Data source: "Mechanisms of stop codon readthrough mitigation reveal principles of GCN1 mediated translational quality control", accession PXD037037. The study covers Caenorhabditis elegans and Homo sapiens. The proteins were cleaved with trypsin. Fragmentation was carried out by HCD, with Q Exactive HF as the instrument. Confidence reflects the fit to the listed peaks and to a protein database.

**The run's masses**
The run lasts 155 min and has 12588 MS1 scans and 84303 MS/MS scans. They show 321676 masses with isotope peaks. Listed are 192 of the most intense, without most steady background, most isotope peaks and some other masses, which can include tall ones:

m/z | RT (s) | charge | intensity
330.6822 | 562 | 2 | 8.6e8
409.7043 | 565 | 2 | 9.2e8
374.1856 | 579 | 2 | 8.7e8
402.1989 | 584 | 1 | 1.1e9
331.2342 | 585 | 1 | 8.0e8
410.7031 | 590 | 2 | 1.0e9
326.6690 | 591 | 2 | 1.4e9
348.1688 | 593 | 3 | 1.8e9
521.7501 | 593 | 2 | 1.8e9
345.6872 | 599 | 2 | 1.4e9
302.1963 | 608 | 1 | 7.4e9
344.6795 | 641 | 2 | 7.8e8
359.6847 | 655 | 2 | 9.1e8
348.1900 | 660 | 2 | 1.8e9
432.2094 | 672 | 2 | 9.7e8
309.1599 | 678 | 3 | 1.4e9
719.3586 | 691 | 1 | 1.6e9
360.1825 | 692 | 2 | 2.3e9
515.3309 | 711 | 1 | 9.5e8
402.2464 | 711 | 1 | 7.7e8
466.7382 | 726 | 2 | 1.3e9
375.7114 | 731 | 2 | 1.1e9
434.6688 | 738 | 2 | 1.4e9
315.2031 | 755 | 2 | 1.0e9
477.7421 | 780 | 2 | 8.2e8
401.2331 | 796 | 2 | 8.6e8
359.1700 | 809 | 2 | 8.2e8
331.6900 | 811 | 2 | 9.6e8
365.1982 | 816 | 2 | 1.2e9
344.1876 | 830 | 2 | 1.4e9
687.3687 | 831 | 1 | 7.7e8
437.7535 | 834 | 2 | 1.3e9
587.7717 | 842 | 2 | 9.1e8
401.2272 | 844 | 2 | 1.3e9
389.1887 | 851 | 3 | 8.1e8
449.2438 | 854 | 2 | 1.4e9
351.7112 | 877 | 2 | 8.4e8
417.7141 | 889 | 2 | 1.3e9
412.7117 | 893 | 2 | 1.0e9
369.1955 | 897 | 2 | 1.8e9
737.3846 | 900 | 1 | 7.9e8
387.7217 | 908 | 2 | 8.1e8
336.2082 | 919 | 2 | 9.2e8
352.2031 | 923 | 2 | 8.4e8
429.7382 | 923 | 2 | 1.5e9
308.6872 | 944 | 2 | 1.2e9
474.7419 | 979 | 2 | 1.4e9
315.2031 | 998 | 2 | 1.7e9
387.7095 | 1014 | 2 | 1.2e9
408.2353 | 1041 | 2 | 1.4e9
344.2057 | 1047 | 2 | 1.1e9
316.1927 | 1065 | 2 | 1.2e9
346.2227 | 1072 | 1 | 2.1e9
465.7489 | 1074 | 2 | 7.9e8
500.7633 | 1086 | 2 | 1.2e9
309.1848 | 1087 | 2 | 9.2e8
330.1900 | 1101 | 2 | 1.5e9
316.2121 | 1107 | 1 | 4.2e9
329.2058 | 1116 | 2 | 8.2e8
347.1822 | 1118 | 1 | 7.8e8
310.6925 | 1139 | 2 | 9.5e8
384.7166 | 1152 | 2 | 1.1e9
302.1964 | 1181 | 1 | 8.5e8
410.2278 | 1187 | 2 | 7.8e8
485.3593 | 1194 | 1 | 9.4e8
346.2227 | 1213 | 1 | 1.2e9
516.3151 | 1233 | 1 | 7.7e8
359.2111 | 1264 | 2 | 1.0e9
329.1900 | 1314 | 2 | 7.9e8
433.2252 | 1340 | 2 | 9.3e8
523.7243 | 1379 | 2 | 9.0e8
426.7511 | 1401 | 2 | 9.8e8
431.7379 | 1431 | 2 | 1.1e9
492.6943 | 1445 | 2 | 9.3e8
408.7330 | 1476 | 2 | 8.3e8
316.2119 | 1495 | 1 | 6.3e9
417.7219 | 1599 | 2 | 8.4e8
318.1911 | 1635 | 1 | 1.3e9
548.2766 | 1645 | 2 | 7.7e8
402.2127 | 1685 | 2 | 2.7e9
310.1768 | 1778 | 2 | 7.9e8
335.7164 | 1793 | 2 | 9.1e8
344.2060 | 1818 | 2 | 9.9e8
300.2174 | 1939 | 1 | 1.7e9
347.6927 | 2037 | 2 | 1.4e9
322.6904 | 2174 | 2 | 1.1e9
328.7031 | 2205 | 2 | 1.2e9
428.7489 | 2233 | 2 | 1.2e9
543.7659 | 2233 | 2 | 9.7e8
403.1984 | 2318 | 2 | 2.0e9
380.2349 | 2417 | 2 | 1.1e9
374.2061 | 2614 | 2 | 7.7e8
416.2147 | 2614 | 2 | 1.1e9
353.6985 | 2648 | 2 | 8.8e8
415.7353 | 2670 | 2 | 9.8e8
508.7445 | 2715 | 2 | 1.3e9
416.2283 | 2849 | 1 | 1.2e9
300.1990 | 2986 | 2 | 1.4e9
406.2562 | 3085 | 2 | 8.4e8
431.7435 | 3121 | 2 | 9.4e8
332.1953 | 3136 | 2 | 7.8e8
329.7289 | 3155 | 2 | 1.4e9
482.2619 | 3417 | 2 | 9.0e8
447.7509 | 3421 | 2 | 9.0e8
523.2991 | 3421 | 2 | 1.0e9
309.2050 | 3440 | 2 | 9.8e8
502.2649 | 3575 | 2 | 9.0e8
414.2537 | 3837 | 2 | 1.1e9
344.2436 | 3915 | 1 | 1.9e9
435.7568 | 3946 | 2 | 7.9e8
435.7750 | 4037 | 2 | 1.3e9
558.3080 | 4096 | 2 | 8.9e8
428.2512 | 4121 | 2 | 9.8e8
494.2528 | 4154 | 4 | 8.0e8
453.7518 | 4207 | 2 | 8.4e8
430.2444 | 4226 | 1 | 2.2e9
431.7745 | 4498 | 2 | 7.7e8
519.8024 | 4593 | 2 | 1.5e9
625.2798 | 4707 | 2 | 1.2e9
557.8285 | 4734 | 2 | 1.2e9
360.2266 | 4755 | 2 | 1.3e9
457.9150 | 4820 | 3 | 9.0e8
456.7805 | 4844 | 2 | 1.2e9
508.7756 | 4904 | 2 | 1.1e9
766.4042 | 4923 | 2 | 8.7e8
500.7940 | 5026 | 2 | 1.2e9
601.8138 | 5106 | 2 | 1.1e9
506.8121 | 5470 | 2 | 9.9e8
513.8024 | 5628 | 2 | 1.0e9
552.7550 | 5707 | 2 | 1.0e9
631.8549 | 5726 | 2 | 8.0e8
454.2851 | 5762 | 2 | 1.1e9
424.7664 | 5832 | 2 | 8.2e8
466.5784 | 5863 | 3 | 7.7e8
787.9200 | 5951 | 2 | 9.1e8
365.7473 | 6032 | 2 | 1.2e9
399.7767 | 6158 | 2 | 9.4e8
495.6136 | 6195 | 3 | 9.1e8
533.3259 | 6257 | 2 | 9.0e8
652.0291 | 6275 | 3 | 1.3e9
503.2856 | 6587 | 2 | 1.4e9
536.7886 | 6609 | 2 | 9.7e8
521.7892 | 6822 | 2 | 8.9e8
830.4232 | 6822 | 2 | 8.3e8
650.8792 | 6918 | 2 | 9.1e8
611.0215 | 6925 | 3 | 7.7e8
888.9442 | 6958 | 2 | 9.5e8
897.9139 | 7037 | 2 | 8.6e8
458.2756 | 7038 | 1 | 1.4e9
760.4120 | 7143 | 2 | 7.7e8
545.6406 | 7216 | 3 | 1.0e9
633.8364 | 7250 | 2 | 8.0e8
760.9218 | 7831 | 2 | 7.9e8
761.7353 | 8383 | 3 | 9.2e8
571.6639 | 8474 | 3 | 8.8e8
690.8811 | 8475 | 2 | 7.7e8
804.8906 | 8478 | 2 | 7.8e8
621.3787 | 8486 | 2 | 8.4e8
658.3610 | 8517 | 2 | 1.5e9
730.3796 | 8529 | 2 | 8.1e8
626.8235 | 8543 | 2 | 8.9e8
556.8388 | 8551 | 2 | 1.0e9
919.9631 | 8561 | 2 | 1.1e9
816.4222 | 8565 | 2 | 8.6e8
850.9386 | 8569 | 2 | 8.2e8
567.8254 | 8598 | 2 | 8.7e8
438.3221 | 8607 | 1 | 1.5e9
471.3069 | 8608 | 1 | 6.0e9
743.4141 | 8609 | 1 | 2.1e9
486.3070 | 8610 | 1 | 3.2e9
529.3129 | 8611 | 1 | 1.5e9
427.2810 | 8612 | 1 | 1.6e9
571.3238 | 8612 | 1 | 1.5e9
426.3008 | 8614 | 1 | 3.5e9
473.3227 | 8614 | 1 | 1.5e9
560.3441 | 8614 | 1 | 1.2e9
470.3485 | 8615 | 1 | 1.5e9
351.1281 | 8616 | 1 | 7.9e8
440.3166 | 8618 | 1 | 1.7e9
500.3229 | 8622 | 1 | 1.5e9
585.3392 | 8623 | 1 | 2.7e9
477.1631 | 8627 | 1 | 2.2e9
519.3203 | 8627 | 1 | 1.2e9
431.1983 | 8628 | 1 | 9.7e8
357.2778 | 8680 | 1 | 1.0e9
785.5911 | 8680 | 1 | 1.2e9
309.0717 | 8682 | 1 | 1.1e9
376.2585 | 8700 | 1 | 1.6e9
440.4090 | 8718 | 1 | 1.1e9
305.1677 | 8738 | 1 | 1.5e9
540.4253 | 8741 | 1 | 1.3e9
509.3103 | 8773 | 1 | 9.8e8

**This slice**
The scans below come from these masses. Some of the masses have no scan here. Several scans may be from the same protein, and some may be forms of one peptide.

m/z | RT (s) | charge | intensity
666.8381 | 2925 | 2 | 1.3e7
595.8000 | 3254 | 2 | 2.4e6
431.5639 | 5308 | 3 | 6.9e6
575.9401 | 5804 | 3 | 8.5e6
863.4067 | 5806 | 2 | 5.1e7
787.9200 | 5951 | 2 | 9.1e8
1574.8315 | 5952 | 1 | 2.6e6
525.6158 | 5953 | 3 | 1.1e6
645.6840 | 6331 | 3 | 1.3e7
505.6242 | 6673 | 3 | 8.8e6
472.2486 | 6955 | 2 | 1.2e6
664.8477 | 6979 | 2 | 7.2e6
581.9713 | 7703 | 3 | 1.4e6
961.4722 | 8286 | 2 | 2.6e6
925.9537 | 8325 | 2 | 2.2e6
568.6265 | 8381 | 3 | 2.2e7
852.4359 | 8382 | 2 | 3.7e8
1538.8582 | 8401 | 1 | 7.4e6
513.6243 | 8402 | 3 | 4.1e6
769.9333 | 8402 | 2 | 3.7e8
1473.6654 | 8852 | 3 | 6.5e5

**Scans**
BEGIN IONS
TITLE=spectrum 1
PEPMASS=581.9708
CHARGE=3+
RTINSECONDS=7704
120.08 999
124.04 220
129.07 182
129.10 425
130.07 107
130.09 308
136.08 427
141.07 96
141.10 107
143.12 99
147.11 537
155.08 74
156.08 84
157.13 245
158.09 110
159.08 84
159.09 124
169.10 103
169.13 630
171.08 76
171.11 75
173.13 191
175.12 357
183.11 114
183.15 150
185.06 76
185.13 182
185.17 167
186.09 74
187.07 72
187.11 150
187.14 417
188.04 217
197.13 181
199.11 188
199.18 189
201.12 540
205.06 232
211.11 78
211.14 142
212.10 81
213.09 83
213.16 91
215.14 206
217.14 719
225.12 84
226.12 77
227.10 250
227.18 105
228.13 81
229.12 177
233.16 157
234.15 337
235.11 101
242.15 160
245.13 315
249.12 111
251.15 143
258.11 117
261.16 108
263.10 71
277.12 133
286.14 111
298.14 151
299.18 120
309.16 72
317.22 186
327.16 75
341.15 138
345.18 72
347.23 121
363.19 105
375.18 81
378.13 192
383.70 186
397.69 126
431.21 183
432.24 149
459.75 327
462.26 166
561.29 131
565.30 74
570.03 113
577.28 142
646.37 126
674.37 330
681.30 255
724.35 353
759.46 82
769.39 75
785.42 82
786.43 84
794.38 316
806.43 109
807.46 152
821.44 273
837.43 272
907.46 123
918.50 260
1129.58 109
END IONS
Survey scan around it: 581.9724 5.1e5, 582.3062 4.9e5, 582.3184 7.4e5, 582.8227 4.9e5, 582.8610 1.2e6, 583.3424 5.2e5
Labelled peaks: 120.08 = immonium F; 147.11 = y1+; 129.10 = y1-H2O+; 724.35 = y6+; 234.15 = y2+; 794.38 = b7+; 130.09 = y1-NH3+; 837.43 = y7+; 681.30 = b6+; 378.13 = int FDD; 462.26 = y4+; 577.28 = y5+; 341.15 = b6++; 397.69 = b7++; 907.46 = b8+; 347.23 = y3+
Leading candidate: DNGK(cm)HALIIFDDLSK (70%)
Protein: ATP synthase subunit alpha, mitochondrial (atp-1, Q9XXK1), if the peptide is right

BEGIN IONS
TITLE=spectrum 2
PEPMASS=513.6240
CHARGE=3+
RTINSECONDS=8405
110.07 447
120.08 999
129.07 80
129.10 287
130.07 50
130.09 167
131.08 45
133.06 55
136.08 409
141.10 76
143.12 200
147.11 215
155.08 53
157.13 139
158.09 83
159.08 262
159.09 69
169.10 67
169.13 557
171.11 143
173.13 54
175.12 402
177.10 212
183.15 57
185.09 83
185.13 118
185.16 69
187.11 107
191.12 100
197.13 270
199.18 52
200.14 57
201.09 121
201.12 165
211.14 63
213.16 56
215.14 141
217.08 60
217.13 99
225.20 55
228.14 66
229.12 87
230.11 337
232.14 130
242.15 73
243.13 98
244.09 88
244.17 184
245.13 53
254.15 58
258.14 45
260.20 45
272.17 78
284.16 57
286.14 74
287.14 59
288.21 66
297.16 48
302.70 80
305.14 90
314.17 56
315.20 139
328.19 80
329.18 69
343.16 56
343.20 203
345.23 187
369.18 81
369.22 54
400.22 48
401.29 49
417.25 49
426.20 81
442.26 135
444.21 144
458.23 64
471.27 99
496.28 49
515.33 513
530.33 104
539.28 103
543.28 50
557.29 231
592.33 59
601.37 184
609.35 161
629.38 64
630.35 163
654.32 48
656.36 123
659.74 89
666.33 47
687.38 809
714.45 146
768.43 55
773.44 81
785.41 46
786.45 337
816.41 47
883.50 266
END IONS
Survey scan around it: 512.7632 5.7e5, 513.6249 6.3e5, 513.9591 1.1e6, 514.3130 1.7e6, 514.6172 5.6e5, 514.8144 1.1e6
Labelled peaks: 687.38 = y7+; 515.33 = y5+; 175.12 = y1+; 230.11 = b3+; 786.45 = y8+; 883.50 = y9+; 159.08 = b2+; 557.29 = b6+; 343.20 = b4+; 345.23 = y3+; 630.35 = y6+; 315.20 = a4+; 442.26 = y9++; 232.14 = y2+; 656.36 = b7+; 539.28 = b6-H2O+; 158.09 = y1-NH3+; 426.20 = int PVGDG; 369.18 = int PVGD; 286.14 = int DGL; 242.15 = int GAI; 254.15 = int PVG; 314.17 = int VDV; 131.08 = a2+
Leading candidate: TGAIVDVPVGDGLLGR (99%)
Protein: ATP synthase subunit alpha, mitochondrial (atp-1, Q9XXK1)

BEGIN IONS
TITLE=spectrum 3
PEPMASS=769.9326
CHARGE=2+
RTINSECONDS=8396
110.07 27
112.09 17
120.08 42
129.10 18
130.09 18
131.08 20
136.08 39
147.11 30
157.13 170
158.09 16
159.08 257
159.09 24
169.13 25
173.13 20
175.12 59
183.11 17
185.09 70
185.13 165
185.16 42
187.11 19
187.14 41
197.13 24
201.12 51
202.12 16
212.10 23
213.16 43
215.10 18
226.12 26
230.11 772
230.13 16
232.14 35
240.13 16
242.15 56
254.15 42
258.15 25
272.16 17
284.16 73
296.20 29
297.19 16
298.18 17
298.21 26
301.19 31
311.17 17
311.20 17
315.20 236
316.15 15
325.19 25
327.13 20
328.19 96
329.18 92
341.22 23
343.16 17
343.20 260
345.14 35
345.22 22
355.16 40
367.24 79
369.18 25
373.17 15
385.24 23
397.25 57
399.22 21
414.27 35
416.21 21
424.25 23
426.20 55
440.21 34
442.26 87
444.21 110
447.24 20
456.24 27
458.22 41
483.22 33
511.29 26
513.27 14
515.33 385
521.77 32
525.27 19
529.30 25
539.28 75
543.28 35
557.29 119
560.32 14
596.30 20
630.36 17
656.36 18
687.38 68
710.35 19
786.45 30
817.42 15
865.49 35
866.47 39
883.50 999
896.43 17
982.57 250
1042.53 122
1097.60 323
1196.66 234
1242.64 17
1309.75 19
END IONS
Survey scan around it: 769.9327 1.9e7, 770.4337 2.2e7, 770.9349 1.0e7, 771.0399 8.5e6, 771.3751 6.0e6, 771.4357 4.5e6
The same neutral mass as scan 2, at another charge and at about the same time. Recurring here: scan 2's y1+, y2+, y3+, y5+, y6+, y7+, y8+ and y9+.
Labelled peaks: 883.50 = y9+; 230.11 = b3+; 515.33 = y5+; 1097.60 = y11+; 343.20 = b4+; 159.08 = b2+; 982.57 = y10+; 315.20 = a4+; 1196.66 = y12+; 157.13 = int AI-CO; 185.13 = int AI; 557.29 = b6+; 328.19 = int IVD; 442.26 = b5+; 539.28 = b6-H2O+; 687.38 = y7+; 175.12 = y1+; 242.15 = int GAI; 426.20 = int PVGDG; 213.16 = int IV; 185.16 = int IV-CO; 254.15 = int PVG; 866.47 = y9-NH3+; 232.14 = y2+; 865.49 = y9-H2O+; 414.27 = a5+; 786.45 = y8+; 296.20 = int VPV; 325.19 = b4-H2O+; 529.30 = a6+; 169.13 = int VP-CO; 369.18 = int PVGD; 197.13 = int VP; 341.22 = int GAIV; 212.10 = b3-H2O+; 424.25 = b5-H2O+; 345.22 = y3+; 399.22 = int AIVD; 131.08 = a2+; 1309.75 = y13+; 187.11 = int VD-CO; 215.10 = int VD; 656.36 = b7+; 343.16 = int GDGL; 630.36 = y6+; 112.09 = immonium R-NH3; 158.09 = y1-NH3+; 202.12 = a3+
Leading candidate: TGAIVDVPVGDGLLGR (99%)
Protein: ATP synthase subunit alpha, mitochondrial (atp-1, Q9XXK1)

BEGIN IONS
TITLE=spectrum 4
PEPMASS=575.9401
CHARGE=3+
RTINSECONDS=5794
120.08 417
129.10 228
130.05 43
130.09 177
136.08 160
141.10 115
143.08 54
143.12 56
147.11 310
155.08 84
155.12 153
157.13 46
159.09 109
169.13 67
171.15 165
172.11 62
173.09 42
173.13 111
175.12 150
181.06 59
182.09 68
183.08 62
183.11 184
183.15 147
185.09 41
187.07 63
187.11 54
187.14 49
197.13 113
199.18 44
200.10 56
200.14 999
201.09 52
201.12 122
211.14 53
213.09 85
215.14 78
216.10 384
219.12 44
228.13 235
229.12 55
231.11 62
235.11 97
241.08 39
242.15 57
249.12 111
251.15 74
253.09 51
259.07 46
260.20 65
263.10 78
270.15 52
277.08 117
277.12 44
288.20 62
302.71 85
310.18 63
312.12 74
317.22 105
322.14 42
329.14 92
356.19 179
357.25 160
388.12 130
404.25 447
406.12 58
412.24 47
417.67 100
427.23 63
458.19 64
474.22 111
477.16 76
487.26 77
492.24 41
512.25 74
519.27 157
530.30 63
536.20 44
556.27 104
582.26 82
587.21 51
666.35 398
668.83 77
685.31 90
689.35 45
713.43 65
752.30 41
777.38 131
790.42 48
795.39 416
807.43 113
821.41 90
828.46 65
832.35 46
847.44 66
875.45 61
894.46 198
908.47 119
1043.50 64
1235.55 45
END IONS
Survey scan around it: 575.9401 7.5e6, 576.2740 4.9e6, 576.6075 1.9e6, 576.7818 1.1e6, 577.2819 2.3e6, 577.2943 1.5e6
Labelled peaks: 200.14 = a2+; 404.25 = y4+; 120.08 = immonium F; 795.39 = y7+; 666.35 = y6+; 147.11 = y1+; 228.13 = b2+; 129.10 = y1-H2O+; 894.46 = y8+; 356.19 = b3+; 130.09 = y1-NH3+; 519.27 = y5+; 777.38 = y7-H2O+; 201.12 = int VE-CO; 277.08 = int EM(ox); 317.22 = y3+; 556.27 = b5+; 235.11 = int FD-CO; 329.14 = int QAE; 685.31 = b6+; 263.10 = int FD; 477.16 = int AEEM(ox); 512.25 = y9-H2O++; 260.20 = y2+; 458.19 = int QAEE; 427.23 = b4+; 172.11 = int QA-CO; 183.08 = int AE-H2O; 242.15 = int IQ; 200.10 = int QA; 229.12 = int VE; 201.09 = int AE; 259.07 = int EM(ox)-H2O; 832.35 = b7+; 173.09 = int AE-CO
Leading candidate: NIQAEEM(ox)VEFDSGIK (99%)
Protein: ATP synthase subunit alpha, mitochondrial (atp-1, Q9XXK1)

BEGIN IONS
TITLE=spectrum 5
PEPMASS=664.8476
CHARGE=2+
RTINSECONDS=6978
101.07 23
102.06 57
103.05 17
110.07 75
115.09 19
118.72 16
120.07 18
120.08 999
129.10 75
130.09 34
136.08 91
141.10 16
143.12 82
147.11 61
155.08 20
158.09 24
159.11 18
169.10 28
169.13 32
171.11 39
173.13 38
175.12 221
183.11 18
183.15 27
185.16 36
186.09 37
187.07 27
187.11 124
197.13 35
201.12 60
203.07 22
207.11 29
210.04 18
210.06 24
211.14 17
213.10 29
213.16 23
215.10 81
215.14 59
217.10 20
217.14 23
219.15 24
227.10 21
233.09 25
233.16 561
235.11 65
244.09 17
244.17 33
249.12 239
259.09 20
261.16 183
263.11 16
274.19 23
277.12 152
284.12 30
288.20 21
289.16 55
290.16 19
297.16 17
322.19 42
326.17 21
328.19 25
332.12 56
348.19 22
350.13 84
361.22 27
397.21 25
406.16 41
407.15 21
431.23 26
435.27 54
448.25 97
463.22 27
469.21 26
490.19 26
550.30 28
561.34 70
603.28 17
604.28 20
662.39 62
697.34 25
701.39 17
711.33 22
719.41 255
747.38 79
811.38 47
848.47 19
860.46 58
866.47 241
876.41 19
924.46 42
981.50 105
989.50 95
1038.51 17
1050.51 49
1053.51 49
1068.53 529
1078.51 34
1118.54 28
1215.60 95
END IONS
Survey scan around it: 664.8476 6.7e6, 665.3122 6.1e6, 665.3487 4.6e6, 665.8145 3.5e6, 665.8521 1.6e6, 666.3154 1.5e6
Labelled peaks: 120.08 = immonium F; 233.16 = a2+; 1068.53 = y10+; 719.41 = y7+; 866.47 = y8+; 175.12 = y1+; 261.16 = b2+; 187.11 = int SV; 981.50 = y9+; 448.25 = y4+; 1215.60 = y11+; 350.13 = int FSD; 561.34 = y5+; 235.11 = int FS; 662.39 = y6+; 201.12 = int IS; 215.14 = int TI; 332.12 = int FSD-H2O; 1050.51 = y10-H2O+; 173.13 = int IS-CO; 197.13 = int TI-H2O; 207.11 = int FS-CO; 169.10 = int SV-H2O; 361.22 = y3+; 463.22 = b4+; 431.23 = y4-NH3+; 158.09 = y1-NH3+; 274.19 = y2+; 348.19 = b3+; 203.07 = int SD; 407.15 = int SDFG; 217.10 = int FS-H2O; 848.47 = y8-H2O+; 159.11 = int SV-CO; 183.11 = int IS-H2O; 701.39 = y7-H2O+
Leading candidate: IFSDFGTISSVR (99%)
Protein: RRM domain-containing protein (rbm-34, Q95QL3)
Apparently also in the isolation window: FEELNM(ox)DLFR, 2+, precursor 665.31. Ions: 277.12 = b2+; 322.19 = y2+; 406.16 = b3+; 435.27 = y3+; 550.30 = y4+; 697.34 = y5+; 811.38 = y6+; 924.46 = y7+; 1053.51 = y8+

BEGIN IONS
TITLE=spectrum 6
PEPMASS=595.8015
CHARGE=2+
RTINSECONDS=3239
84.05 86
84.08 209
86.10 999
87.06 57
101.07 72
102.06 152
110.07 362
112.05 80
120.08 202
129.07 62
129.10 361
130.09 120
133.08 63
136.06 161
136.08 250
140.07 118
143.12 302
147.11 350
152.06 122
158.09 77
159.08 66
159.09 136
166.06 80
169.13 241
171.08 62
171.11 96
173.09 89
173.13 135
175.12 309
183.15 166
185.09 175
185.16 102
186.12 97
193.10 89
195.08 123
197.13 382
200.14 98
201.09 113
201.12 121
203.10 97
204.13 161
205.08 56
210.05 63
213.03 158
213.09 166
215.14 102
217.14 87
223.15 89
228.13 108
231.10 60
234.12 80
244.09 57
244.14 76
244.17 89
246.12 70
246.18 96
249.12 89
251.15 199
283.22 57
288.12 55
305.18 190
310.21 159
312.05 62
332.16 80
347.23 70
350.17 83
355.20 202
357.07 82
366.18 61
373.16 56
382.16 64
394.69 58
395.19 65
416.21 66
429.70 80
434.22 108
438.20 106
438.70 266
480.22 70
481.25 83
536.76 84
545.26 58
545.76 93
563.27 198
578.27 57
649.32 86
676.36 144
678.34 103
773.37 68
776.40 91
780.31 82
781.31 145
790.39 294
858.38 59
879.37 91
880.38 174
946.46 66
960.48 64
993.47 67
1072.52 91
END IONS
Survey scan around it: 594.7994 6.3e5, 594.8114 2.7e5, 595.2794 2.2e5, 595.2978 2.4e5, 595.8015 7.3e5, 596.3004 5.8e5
Labelled peaks: 86.10 = immonium L/I; 129.10 = y1-H2O+; 147.11 = y1+; 790.39 = y7+; 84.08 = immonium K-NH3; 563.27 = y5+; 305.18 = y3+; 213.09 = b2-H2O+; 204.13 = y2+; 102.06 = a1+; 676.36 = y6+; 130.09 = y1-NH3+; 434.22 = y4+; 203.10 = a2+; 186.12 = y2-H2O+; 84.05 = immonium E-H2O; 773.37 = y7-NH3+; 416.21 = y4-H2O+; 960.48 = y9+; 231.10 = b2+; 545.26 = y5-H2O+; 87.06 = immonium N; 288.12 = b3+
Leading candidate: ETGINLEETGK (99%)
Protein: ATP synthase subunit alpha, mitochondrial (atp-1, Q9XXK1)

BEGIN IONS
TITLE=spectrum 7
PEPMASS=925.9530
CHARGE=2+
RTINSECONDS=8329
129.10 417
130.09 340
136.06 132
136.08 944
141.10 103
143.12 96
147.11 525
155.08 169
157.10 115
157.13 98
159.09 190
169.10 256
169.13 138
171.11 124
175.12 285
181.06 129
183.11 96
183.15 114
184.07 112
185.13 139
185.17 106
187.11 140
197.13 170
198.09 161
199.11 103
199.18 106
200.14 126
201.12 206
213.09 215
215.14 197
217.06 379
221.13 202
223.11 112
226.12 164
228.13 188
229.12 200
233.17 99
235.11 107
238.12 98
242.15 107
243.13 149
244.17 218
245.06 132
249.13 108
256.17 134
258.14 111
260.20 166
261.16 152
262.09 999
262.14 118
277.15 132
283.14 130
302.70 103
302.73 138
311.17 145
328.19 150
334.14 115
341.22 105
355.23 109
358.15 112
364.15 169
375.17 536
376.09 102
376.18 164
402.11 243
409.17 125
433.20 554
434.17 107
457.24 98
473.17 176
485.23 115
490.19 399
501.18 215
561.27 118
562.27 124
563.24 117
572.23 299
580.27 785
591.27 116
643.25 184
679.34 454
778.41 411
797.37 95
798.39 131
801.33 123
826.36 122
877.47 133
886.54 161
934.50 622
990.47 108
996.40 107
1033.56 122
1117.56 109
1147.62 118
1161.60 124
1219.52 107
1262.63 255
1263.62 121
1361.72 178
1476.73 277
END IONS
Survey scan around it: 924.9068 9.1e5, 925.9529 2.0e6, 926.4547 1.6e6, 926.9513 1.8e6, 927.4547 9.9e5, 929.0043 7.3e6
Labelled peaks: 262.09 = b2+; 580.27 = y5+; 934.50 = y9+; 433.20 = y4+; 375.17 = b3+; 147.11 = y1+; 679.34 = y6+; 129.10 = y1-H2O+; 778.41 = y7+; 490.19 = b4+; 130.09 = y1-NH3+; 572.23 = b5-NH3+; 1476.73 = y14+; 1262.63 = y12+; 201.12 = int LD-CO; 229.12 = int LD; 228.13 = int NL; 1361.72 = y13+; 473.17 = b4-NH3+; 376.18 = y3+; 198.09 = b2-CH4SO+; 328.19 = int LDV; 311.17 = b3-CH4SO+; 256.17 = int VGV; 877.47 = y8+; 245.06 = b2-NH3+; 200.14 = int NL-CO; 562.27 = y5-H2O+; 1033.56 = y10+; 262.14 = y2+; 1147.62 = y11+; 563.24 = y5-NH3+; 157.10 = int VG; 358.15 = b3-NH3+; 355.23 = int VGVV; 434.17 = int FGND
Leading candidate: M(ox)NLDVDNVGVVVFGNDK (99%)
Protein: ATP synthase subunit alpha, mitochondrial (atp-1, Q9XXK1)

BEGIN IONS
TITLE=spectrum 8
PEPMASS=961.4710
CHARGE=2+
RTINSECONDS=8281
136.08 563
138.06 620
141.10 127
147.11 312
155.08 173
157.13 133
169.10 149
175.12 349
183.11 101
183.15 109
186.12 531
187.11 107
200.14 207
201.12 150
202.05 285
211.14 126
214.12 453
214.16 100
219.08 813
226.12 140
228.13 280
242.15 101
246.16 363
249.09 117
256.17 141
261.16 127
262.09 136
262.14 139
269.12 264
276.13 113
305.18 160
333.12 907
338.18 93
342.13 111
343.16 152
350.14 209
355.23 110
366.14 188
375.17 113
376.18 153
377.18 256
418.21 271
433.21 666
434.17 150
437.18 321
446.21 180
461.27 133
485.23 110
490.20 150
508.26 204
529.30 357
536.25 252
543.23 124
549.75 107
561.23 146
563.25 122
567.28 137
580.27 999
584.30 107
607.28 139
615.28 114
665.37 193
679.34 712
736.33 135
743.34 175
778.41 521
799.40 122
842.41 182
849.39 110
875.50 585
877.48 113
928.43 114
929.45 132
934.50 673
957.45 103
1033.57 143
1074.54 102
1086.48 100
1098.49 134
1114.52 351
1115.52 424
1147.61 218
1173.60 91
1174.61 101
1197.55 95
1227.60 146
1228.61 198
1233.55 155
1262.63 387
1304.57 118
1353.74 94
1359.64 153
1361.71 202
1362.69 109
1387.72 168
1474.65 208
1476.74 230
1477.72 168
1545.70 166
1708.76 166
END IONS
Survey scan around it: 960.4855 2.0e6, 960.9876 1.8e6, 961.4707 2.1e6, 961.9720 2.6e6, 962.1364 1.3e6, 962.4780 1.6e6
Compared with scan 7, the neutral mass is about 71.04 Da heavier. The peaks in common include that scan's y7+, y8+, y9+, y10+, y11+, y12+, y13+ and y14+. Shifted by that mass: scan 7's b2+ to 333.12 (b3+ here), b3+ to 446.21 (b4+ here), b4+ to 561.23 (b5+ here).
Labelled peaks: 580.27 = y5+; 333.12 = b3+; 219.08 = b2+; 679.34 = y6+; 934.50 = y9+; 433.21 = y4+; 778.41 = y7+; 1262.63 = y12+; 147.11 = y1+; 418.21 = a4+; 269.12 = b3-CH4SO+; 1476.74 = y14+; 1147.61 = y11+; 1361.71 = y13+; 446.21 = b4+; 155.08 = b2-CH4SO+; 376.18 = y3+; 343.16 = int NLD; 434.17 = int FGND; 490.20 = int M(ox)NLD; 561.23 = b5+; 1033.57 = y10+; 256.17 = int VGV; 262.14 = y2+; 543.23 = b5-H2O+; 563.25 = y5-NH3+; 375.17 = int M(ox)NL; 877.48 = y8+; 355.23 = int VGVV
Leading candidate: AM(ox)NLDVDNVGVVVFGNDK (99%)
Protein: ATP synthase subunit alpha, mitochondrial (atp-1, Q9XXK1)

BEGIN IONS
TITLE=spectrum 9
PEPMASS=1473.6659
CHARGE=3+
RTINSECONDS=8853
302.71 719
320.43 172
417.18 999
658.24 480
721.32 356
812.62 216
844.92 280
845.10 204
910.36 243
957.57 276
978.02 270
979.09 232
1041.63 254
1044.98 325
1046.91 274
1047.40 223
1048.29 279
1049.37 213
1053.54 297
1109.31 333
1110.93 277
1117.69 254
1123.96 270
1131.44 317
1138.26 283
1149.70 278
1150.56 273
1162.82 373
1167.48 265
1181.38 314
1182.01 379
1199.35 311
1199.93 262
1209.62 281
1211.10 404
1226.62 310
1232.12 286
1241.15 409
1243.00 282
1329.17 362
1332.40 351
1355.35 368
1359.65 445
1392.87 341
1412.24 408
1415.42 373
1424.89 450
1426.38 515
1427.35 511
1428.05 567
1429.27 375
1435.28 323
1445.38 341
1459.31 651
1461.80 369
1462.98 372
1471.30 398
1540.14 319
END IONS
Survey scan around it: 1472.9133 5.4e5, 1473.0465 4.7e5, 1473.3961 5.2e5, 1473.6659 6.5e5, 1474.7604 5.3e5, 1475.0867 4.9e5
Labelled peaks: no assignments
Leading candidate: no peptide assigned

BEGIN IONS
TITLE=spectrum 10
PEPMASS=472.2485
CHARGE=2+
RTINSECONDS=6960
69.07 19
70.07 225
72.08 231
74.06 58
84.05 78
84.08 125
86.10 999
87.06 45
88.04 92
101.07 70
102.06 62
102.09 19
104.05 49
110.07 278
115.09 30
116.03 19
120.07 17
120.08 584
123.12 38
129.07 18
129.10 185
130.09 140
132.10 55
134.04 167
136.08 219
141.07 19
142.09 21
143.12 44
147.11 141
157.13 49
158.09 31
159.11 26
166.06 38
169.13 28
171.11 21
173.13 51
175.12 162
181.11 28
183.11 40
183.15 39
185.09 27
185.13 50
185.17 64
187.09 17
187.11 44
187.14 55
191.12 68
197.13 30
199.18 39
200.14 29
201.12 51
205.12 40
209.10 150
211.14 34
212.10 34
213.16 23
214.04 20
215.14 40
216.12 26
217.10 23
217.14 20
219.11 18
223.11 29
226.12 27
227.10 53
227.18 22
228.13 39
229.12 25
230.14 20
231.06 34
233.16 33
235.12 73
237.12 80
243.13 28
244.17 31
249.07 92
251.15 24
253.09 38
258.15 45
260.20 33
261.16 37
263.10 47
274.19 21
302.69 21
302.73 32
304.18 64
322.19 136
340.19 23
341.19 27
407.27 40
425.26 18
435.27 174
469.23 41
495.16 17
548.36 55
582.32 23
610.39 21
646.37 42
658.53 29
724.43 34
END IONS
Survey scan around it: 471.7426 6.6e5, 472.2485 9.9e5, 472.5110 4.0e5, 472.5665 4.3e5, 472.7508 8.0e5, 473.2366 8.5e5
Labelled peaks: 86.10 = immonium L/I; 120.08 = immonium F; 110.07 = immonium H; 435.27 = b4+; 134.04 = y1+; 209.10 = b2+; 322.19 = b3+; 88.04 = immonium D; 249.07 = y2+; 304.18 = b3-H2O+; 548.36 = b5+; 407.27 = a4+; 231.06 = y2-H2O+; 181.11 = a2+; 116.03 = y1-H2O+
Leading candidate: HALIIFDD (98%)
Protein: ATP synthase subunit alpha, mitochondrial (atp-1, Q9XXK1)

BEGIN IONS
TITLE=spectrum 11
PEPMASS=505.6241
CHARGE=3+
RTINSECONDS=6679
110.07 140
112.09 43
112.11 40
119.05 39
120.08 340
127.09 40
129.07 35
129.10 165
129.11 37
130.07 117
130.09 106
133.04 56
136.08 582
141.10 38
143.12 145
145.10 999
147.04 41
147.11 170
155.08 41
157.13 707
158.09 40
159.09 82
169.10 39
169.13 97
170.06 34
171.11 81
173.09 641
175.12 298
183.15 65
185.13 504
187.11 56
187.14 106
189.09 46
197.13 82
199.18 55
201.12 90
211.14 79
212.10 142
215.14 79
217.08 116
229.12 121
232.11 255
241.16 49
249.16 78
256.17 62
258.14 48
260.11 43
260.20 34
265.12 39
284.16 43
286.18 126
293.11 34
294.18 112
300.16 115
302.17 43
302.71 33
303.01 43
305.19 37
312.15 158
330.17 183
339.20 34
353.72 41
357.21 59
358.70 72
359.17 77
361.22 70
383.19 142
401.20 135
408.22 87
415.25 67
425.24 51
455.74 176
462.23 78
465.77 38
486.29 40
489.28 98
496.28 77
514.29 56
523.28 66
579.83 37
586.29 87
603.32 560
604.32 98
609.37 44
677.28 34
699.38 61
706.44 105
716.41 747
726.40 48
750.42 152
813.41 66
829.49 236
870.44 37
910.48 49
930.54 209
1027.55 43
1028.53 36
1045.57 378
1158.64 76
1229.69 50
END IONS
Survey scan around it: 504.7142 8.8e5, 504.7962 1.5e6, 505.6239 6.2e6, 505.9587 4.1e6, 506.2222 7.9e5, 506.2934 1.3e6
Labelled peaks: 145.10 = a2+; 716.41 = y5+; 157.13 = int AI-CO; 173.09 = b2+; 603.32 = y4+; 185.13 = int AI; 1045.57 = y8+; 175.12 = y1+; 829.49 = y6+; 930.54 = y7+; 330.17 = int IDT; 312.15 = int IDT-H2O; 401.20 = int AIDT; 286.18 = b3+; 229.12 = int ID; 217.08 = int DT; 300.16 = int AID; 187.14 = int TI-CO; 489.28 = y3+; 201.12 = int ID-CO; 586.29 = y4-NH3+; 197.13 = int TI-H2O; 215.14 = int TI; 1158.64 = y9+; 358.70 = y5++; 361.22 = y2+; 415.25 = y6++; 523.28 = y8++; 256.17 = int AIA; 699.38 = y5-NH3+; 357.21 = b4+; 514.29 = y8-H2O++; 1229.69 = y10+; 189.09 = int DT-CO; 302.17 = y4++; 112.09 = immonium R-NH3; 1027.55 = y8-H2O+; 155.08 = b2-H2O+; 158.09 = y1-NH3+; 465.77 = y7++; 579.83 = y9++; 129.11 = immonium R; 1028.53 = y8-NH3+; 339.20 = b4-H2O+
Leading candidate: TAIAIDTIINQK(cm)R (75%)
Protein: ATP synthase subunit alpha, mitochondrial (atp-1, Q9XXK1), if the peptide is right

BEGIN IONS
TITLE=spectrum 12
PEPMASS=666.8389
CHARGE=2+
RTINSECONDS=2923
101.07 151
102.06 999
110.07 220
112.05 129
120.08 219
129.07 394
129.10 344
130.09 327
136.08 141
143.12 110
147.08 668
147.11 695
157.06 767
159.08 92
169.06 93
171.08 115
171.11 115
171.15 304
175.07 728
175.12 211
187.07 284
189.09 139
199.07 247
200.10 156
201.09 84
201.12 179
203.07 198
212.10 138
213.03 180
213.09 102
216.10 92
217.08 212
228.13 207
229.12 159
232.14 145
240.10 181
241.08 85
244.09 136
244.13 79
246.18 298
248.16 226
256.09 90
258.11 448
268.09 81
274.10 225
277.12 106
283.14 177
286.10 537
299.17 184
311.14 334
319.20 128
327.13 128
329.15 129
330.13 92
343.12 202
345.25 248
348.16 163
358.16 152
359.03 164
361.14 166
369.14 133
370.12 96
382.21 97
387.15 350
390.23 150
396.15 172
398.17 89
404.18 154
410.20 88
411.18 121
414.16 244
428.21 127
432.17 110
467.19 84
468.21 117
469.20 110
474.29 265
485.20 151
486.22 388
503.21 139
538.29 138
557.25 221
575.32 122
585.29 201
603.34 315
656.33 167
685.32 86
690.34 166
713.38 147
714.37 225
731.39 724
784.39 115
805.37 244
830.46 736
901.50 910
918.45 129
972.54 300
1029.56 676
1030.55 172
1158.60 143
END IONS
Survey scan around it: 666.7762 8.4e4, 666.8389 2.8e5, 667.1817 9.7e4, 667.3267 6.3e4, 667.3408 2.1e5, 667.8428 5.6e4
Labelled peaks: 102.06 = immonium E; 901.50 = y8+; 157.06 = b2-H2O+; 830.46 = y7+; 175.07 = b2+; 731.39 = y6+; 147.11 = y1+; 1029.56 = y10+; 147.08 = a2+; 286.10 = b3-H2O+; 258.11 = int QE; 129.07 = int GA; 486.22 = int VQEE; 387.15 = int QEE; 129.10 = y1-H2O+; 130.09 = y1-NH3+; 603.34 = y5+; 972.54 = y9+; 246.18 = y2+; 187.07 = int EG; 474.29 = y4+; 345.25 = y3+; 199.07 = int SE-H2O; 414.16 = b5-H2O+; 714.37 = y6-NH3+; 274.10 = int SEG; 217.08 = int SE; 228.13 = int VQ; 343.12 = b4-H2O+; 299.17 = int AVQ; 240.10 = int QE-H2O; 201.12 = int EV-CO; 361.14 = b4+; 229.12 = int EV; 200.10 = int GAA; 404.18 = a5+; 358.16 = int EEV; 101.07 = immonium Q; 485.20 = b6-H2O+; 713.38 = y6-H2O+; 1158.60 = y11+; 189.09 = int SE-CO; 503.21 = b6+; 369.14 = int QEE-H2O; 329.15 = int EGAA; 428.21 = int AVQE; 171.11 = int AV; 143.12 = int AV-CO; 432.17 = b5+; 169.06 = int EG-H2O; 159.08 = int EG-CO; 256.09 = int SEG-H2O
Leading candidate: SSEGAAVQEEVVK (99%)
Protein: RRM domain-containing protein (rbm-34, Q95QL3)

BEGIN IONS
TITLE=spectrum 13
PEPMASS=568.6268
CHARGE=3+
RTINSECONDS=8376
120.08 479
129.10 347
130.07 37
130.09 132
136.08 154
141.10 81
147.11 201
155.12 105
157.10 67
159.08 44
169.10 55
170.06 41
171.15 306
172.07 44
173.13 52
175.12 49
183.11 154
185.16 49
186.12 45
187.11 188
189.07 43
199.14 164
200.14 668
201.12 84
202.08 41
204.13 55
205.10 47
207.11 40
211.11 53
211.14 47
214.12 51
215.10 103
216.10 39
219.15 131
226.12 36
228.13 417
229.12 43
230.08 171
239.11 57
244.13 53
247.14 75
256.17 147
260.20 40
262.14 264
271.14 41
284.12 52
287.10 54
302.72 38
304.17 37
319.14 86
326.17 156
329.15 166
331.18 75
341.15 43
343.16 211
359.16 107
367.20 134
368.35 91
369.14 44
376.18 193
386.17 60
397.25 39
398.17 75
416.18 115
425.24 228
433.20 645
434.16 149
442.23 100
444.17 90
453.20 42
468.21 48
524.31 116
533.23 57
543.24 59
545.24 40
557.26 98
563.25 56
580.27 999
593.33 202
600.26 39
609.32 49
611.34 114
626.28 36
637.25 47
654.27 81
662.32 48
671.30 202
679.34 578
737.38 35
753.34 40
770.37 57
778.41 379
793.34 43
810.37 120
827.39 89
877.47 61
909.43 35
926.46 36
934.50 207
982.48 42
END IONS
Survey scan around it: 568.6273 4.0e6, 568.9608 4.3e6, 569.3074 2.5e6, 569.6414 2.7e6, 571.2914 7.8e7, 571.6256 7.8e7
Relative to scan 7, this peptide measures about 147.03 Da lighter. Recurring here: that scan's y2+, y3+, y4+, y5+, y6+, y7+, y8+ and y9+. Moved by the same mass: that scan's b3+ to 228.13 (b2+ here), b4+ to 343.16 (b3+ here).
Labelled peaks: 580.27 = y5+; 200.14 = a2+; 433.20 = y4+; 679.34 = y6+; 120.08 = immonium F; 228.13 = b2+; 778.41 = y7+; 129.10 = y1-H2O+; 171.15 = int VV-CO; 262.14 = y2+; 343.16 = b3+; 934.50 = y9+; 671.30 = b6+; 147.11 = y1+; 376.18 = y3+; 187.11 = int DV-CO; 230.08 = int DN; 329.15 = int VDN; 199.14 = int VV; 256.17 = int VGV; 130.09 = y1-NH3+; 219.15 = int VF-CO; 810.37 = b8-NH3+; 416.18 = y4-NH3+; 359.16 = y3-NH3+; 215.10 = int DV; 442.23 = b4+; 557.26 = b5+; 444.17 = int DVDN; 827.39 = b8+; 319.14 = int FGN; 201.12 = int LD-CO; 654.27 = b6-NH3+; 247.14 = int VF; 157.10 = int VG; 877.47 = y8+; 386.17 = int DNVG; 770.37 = b7+; 563.25 = y5-NH3+; 287.10 = int GND; 244.13 = y2-H2O+; 211.11 = b2-NH3+; 214.12 = int NV; 662.32 = y6-NH3+; 205.10 = int FG; 186.12 = int NV-CO; 172.07 = int GN; 229.12 = int LD; 271.14 = int NVG; 202.08 = int DN-CO; 753.34 = b7-NH3+; 304.17 = int VFG; 926.46 = b9+; 909.43 = b9-NH3+
Leading candidate: NLDVDNVGVVVFGNDK (99%)
Protein: ATP synthase subunit alpha, mitochondrial (atp-1, Q9XXK1)

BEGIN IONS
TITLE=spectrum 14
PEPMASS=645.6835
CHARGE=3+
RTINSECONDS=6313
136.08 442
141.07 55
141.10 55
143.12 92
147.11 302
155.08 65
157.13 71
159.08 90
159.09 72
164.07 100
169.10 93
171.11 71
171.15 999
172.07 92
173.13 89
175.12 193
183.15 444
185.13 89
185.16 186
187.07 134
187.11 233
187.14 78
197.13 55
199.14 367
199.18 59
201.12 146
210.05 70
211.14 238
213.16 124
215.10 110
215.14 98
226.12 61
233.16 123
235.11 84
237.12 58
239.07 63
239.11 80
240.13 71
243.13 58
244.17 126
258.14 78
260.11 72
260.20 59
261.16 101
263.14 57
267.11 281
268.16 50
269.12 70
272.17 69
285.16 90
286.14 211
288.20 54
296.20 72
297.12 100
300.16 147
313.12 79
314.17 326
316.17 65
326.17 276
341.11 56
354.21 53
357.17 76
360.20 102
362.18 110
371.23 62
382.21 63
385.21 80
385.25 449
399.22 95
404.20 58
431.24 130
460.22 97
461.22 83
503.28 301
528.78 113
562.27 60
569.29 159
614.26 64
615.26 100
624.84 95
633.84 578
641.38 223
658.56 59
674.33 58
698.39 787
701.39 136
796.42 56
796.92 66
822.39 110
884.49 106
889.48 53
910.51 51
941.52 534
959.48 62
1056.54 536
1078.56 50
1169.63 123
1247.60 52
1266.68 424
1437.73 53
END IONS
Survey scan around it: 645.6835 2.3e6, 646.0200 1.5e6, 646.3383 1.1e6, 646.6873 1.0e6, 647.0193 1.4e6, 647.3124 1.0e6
Labelled peaks: 171.15 = a2+; 698.39 = y7+; 633.84 = y12++; 1056.54 = y10+; 941.52 = y9+; 1266.68 = y12+; 199.14 = b2+; 314.17 = b3+; 326.17 = int PID; 641.38 = y6+; 286.14 = int VDA; 175.12 = y1+; 569.29 = int PIDGK(cm); 300.16 = int DAL; 431.24 = y4+; 1169.63 = y11+; 528.78 = y10++; 884.49 = y8+; 360.20 = y3+; 624.84 = y12-H2O++; 399.22 = int VDAL; 285.16 = int LGN; 385.21 = b4+; 357.17 = int DALG; 269.12 = int GNP; 382.21 = int LGNP; 1437.73 = y14+; 268.16 = int GPI
Leading candidate: VVDALGNPIDGK(cm)GPIANAR (75%)
Protein: ATP synthase subunit alpha, mitochondrial (atp-1, Q9XXK1), if the peptide is right

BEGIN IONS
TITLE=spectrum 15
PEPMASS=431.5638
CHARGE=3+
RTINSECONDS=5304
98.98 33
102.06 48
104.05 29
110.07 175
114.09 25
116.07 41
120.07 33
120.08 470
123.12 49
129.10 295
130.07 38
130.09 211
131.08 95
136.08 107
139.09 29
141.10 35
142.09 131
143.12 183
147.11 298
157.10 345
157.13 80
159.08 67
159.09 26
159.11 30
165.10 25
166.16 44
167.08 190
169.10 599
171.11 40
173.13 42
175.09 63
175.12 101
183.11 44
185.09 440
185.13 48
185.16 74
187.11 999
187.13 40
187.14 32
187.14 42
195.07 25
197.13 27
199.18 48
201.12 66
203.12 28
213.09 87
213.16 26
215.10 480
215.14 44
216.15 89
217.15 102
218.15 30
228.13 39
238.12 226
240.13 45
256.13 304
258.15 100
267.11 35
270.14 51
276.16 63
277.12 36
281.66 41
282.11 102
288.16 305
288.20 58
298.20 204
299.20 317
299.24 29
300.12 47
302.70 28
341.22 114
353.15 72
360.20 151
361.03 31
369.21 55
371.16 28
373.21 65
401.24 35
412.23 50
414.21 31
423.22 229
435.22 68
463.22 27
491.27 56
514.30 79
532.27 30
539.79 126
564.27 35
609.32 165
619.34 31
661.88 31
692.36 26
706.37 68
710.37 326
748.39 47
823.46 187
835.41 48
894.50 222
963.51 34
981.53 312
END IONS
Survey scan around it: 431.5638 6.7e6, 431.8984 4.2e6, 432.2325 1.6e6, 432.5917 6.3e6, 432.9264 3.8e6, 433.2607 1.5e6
Labelled peaks: 187.11 = a2+; 215.10 = b2+; 120.08 = immonium F; 710.37 = y5+; 981.53 = y8+; 256.13 = int PSA; 147.11 = y1+; 129.10 = y1-H2O+; 423.22 = y3+; 238.12 = int PSA-H2O; 894.50 = y7+; 130.09 = y1-NH3+; 823.46 = y6+; 609.32 = y4+; 360.20 = y9+++; 539.79 = y9++; 282.11 = int DPS-H2O; 258.15 = y2-H2O+; 435.22 = int TK(cm)F; 373.21 = int SAIT; 276.16 = y2+; 491.27 = y8++; 369.21 = int PSAI; 412.23 = y6++; 102.06 = immonium E; 300.12 = int DPS; 564.27 = int TK(cm)FE; 401.24 = int ITK(cm); 963.51 = y8-H2O+; 371.16 = int DPSA; 463.22 = int K(cm)FE; 692.36 = y5-H2O+
Leading candidate: VDPSAITK(cm)FEK (75%)
Protein: ATP synthase subunit alpha, mitochondrial (atp-1, Q9XXK1), if the peptide is right

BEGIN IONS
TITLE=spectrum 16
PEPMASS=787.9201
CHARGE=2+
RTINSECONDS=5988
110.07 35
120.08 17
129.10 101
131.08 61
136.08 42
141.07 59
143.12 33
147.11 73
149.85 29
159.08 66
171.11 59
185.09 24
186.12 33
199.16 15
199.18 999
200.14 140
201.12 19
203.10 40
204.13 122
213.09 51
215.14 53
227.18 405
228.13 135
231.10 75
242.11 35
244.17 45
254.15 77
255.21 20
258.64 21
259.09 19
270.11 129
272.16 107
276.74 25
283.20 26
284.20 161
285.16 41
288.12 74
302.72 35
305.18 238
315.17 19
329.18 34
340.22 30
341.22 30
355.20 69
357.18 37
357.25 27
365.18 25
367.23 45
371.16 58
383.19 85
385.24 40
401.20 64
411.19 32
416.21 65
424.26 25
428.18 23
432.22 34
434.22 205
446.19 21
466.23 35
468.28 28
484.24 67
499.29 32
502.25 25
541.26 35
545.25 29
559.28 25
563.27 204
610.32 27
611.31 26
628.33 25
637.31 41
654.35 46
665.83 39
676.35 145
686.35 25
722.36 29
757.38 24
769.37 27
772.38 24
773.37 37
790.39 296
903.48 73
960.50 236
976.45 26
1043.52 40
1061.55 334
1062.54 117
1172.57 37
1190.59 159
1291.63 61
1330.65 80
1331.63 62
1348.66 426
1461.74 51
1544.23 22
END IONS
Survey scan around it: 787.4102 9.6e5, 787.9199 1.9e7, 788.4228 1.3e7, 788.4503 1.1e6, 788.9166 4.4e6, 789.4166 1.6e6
Compared with scan 6, the neutral mass is about 384.24 Da heavier. Shared peaks include scan 6's y1+, y2+, y3+, y4+, y5+, y6+, y7+ and y9+.
Labelled peaks: 199.18 = a2+; 1348.66 = y13+; 227.18 = b2+; 1061.55 = y10+; 790.39 = y7+; 305.18 = y3+; 960.50 = y9+; 434.22 = y4+; 563.27 = y5+; 284.20 = b3+; 1190.59 = y11+; 676.35 = y6+; 200.14 = int IN-CO; 228.13 = int IN; 270.11 = int GTE-H2O; 204.13 = y2+; 272.16 = int LGT; 129.10 = y1-H2O+; 1330.65 = y13-H2O+; 254.15 = int LGT-H2O; 231.10 = int TE; 288.12 = int GTE; 147.11 = y1+; 903.48 = y8+; 159.08 = int GT; 416.21 = y4-H2O+; 401.20 = int LGTE; 1331.63 = y13-NH3+; 131.08 = int GT-CO; 1291.63 = y12+; 141.07 = int GT-H2O; 171.11 = int LG; 1461.74 = y14+; 213.09 = int TE-H2O; 654.35 = b7-H2O+; 367.23 = b4-H2O+; 285.16 = int GIN; 637.31 = y12-H2O++; 385.24 = b4+; 203.10 = int TE-CO; 773.37 = y7-NH3+; 357.18 = int NLE; 186.12 = y2-H2O+; 143.12 = int LG-CO; 341.22 = int INL; 722.36 = y14-H2O++; 545.25 = y5-H2O+; 357.25 = a4+; 772.38 = y7-H2O+; 259.09 = int EE
Leading candidate: ILGTETGINLEETGK (99%)
Protein: ATP synthase subunit alpha, mitochondrial (atp-1, Q9XXK1)

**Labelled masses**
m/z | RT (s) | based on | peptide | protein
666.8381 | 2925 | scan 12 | SSEGAAVQEEVVK | rbm-34
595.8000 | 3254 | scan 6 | ETGINLEETGK | atp-1
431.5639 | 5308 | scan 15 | VDPSAITK(cm)FEK (uncertain) | atp-1, if the peptide is right
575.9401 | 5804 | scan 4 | NIQAEEM(ox)VEFDSGIK | atp-1
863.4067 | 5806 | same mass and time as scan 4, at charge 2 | NIQAEEM(ox)VEFDSGIK | atp-1
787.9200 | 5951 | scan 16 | ILGTETGINLEETGK | atp-1
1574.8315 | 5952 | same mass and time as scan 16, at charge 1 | ILGTETGINLEETGK | atp-1
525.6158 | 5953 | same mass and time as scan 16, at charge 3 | ILGTETGINLEETGK | atp-1
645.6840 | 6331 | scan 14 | VVDALGNPIDGK(cm)GPIANAR (uncertain) | atp-1, if the peptide is right
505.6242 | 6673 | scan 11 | TAIAIDTIINQK(cm)R (uncertain) | atp-1, if the peptide is right
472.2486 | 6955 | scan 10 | HALIIFDD | atp-1
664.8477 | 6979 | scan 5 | IFSDFGTISSVR | rbm-34
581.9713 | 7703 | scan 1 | DNGK(cm)HALIIFDDLSK (uncertain) | atp-1, if the peptide is right
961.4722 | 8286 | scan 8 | AM(ox)NLDVDNVGVVVFGNDK | atp-1
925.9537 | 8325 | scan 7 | M(ox)NLDVDNVGVVVFGNDK | atp-1
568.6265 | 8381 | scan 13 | NLDVDNVGVVVFGNDK | atp-1
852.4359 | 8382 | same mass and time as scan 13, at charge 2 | NLDVDNVGVVVFGNDK | atp-1
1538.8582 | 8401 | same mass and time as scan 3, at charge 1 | TGAIVDVPVGDGLLGR | atp-1
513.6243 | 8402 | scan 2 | TGAIVDVPVGDGLLGR | atp-1
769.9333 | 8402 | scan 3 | TGAIVDVPVGDGLLGR | atp-1
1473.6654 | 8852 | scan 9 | unknown | -

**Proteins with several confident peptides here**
- Scans 2, 3, 4, 6, 7, 8, 10, 13 and 16: 8 peptides of ATP synthase subunit alpha, mitochondrial (atp-1, Q9XXK1). These scans cover residues 44-58, 74-88, 91-108, 119-134 and 291-298 of its 538 residues. Scans 1, 11, 14 and 15 may belong here too.
- Scans 5 and 12: 2 peptides of RRM domain-containing protein (rbm-34, Q95QL3). These scans cover residues 54-66 and 162-173 of its 394 residues.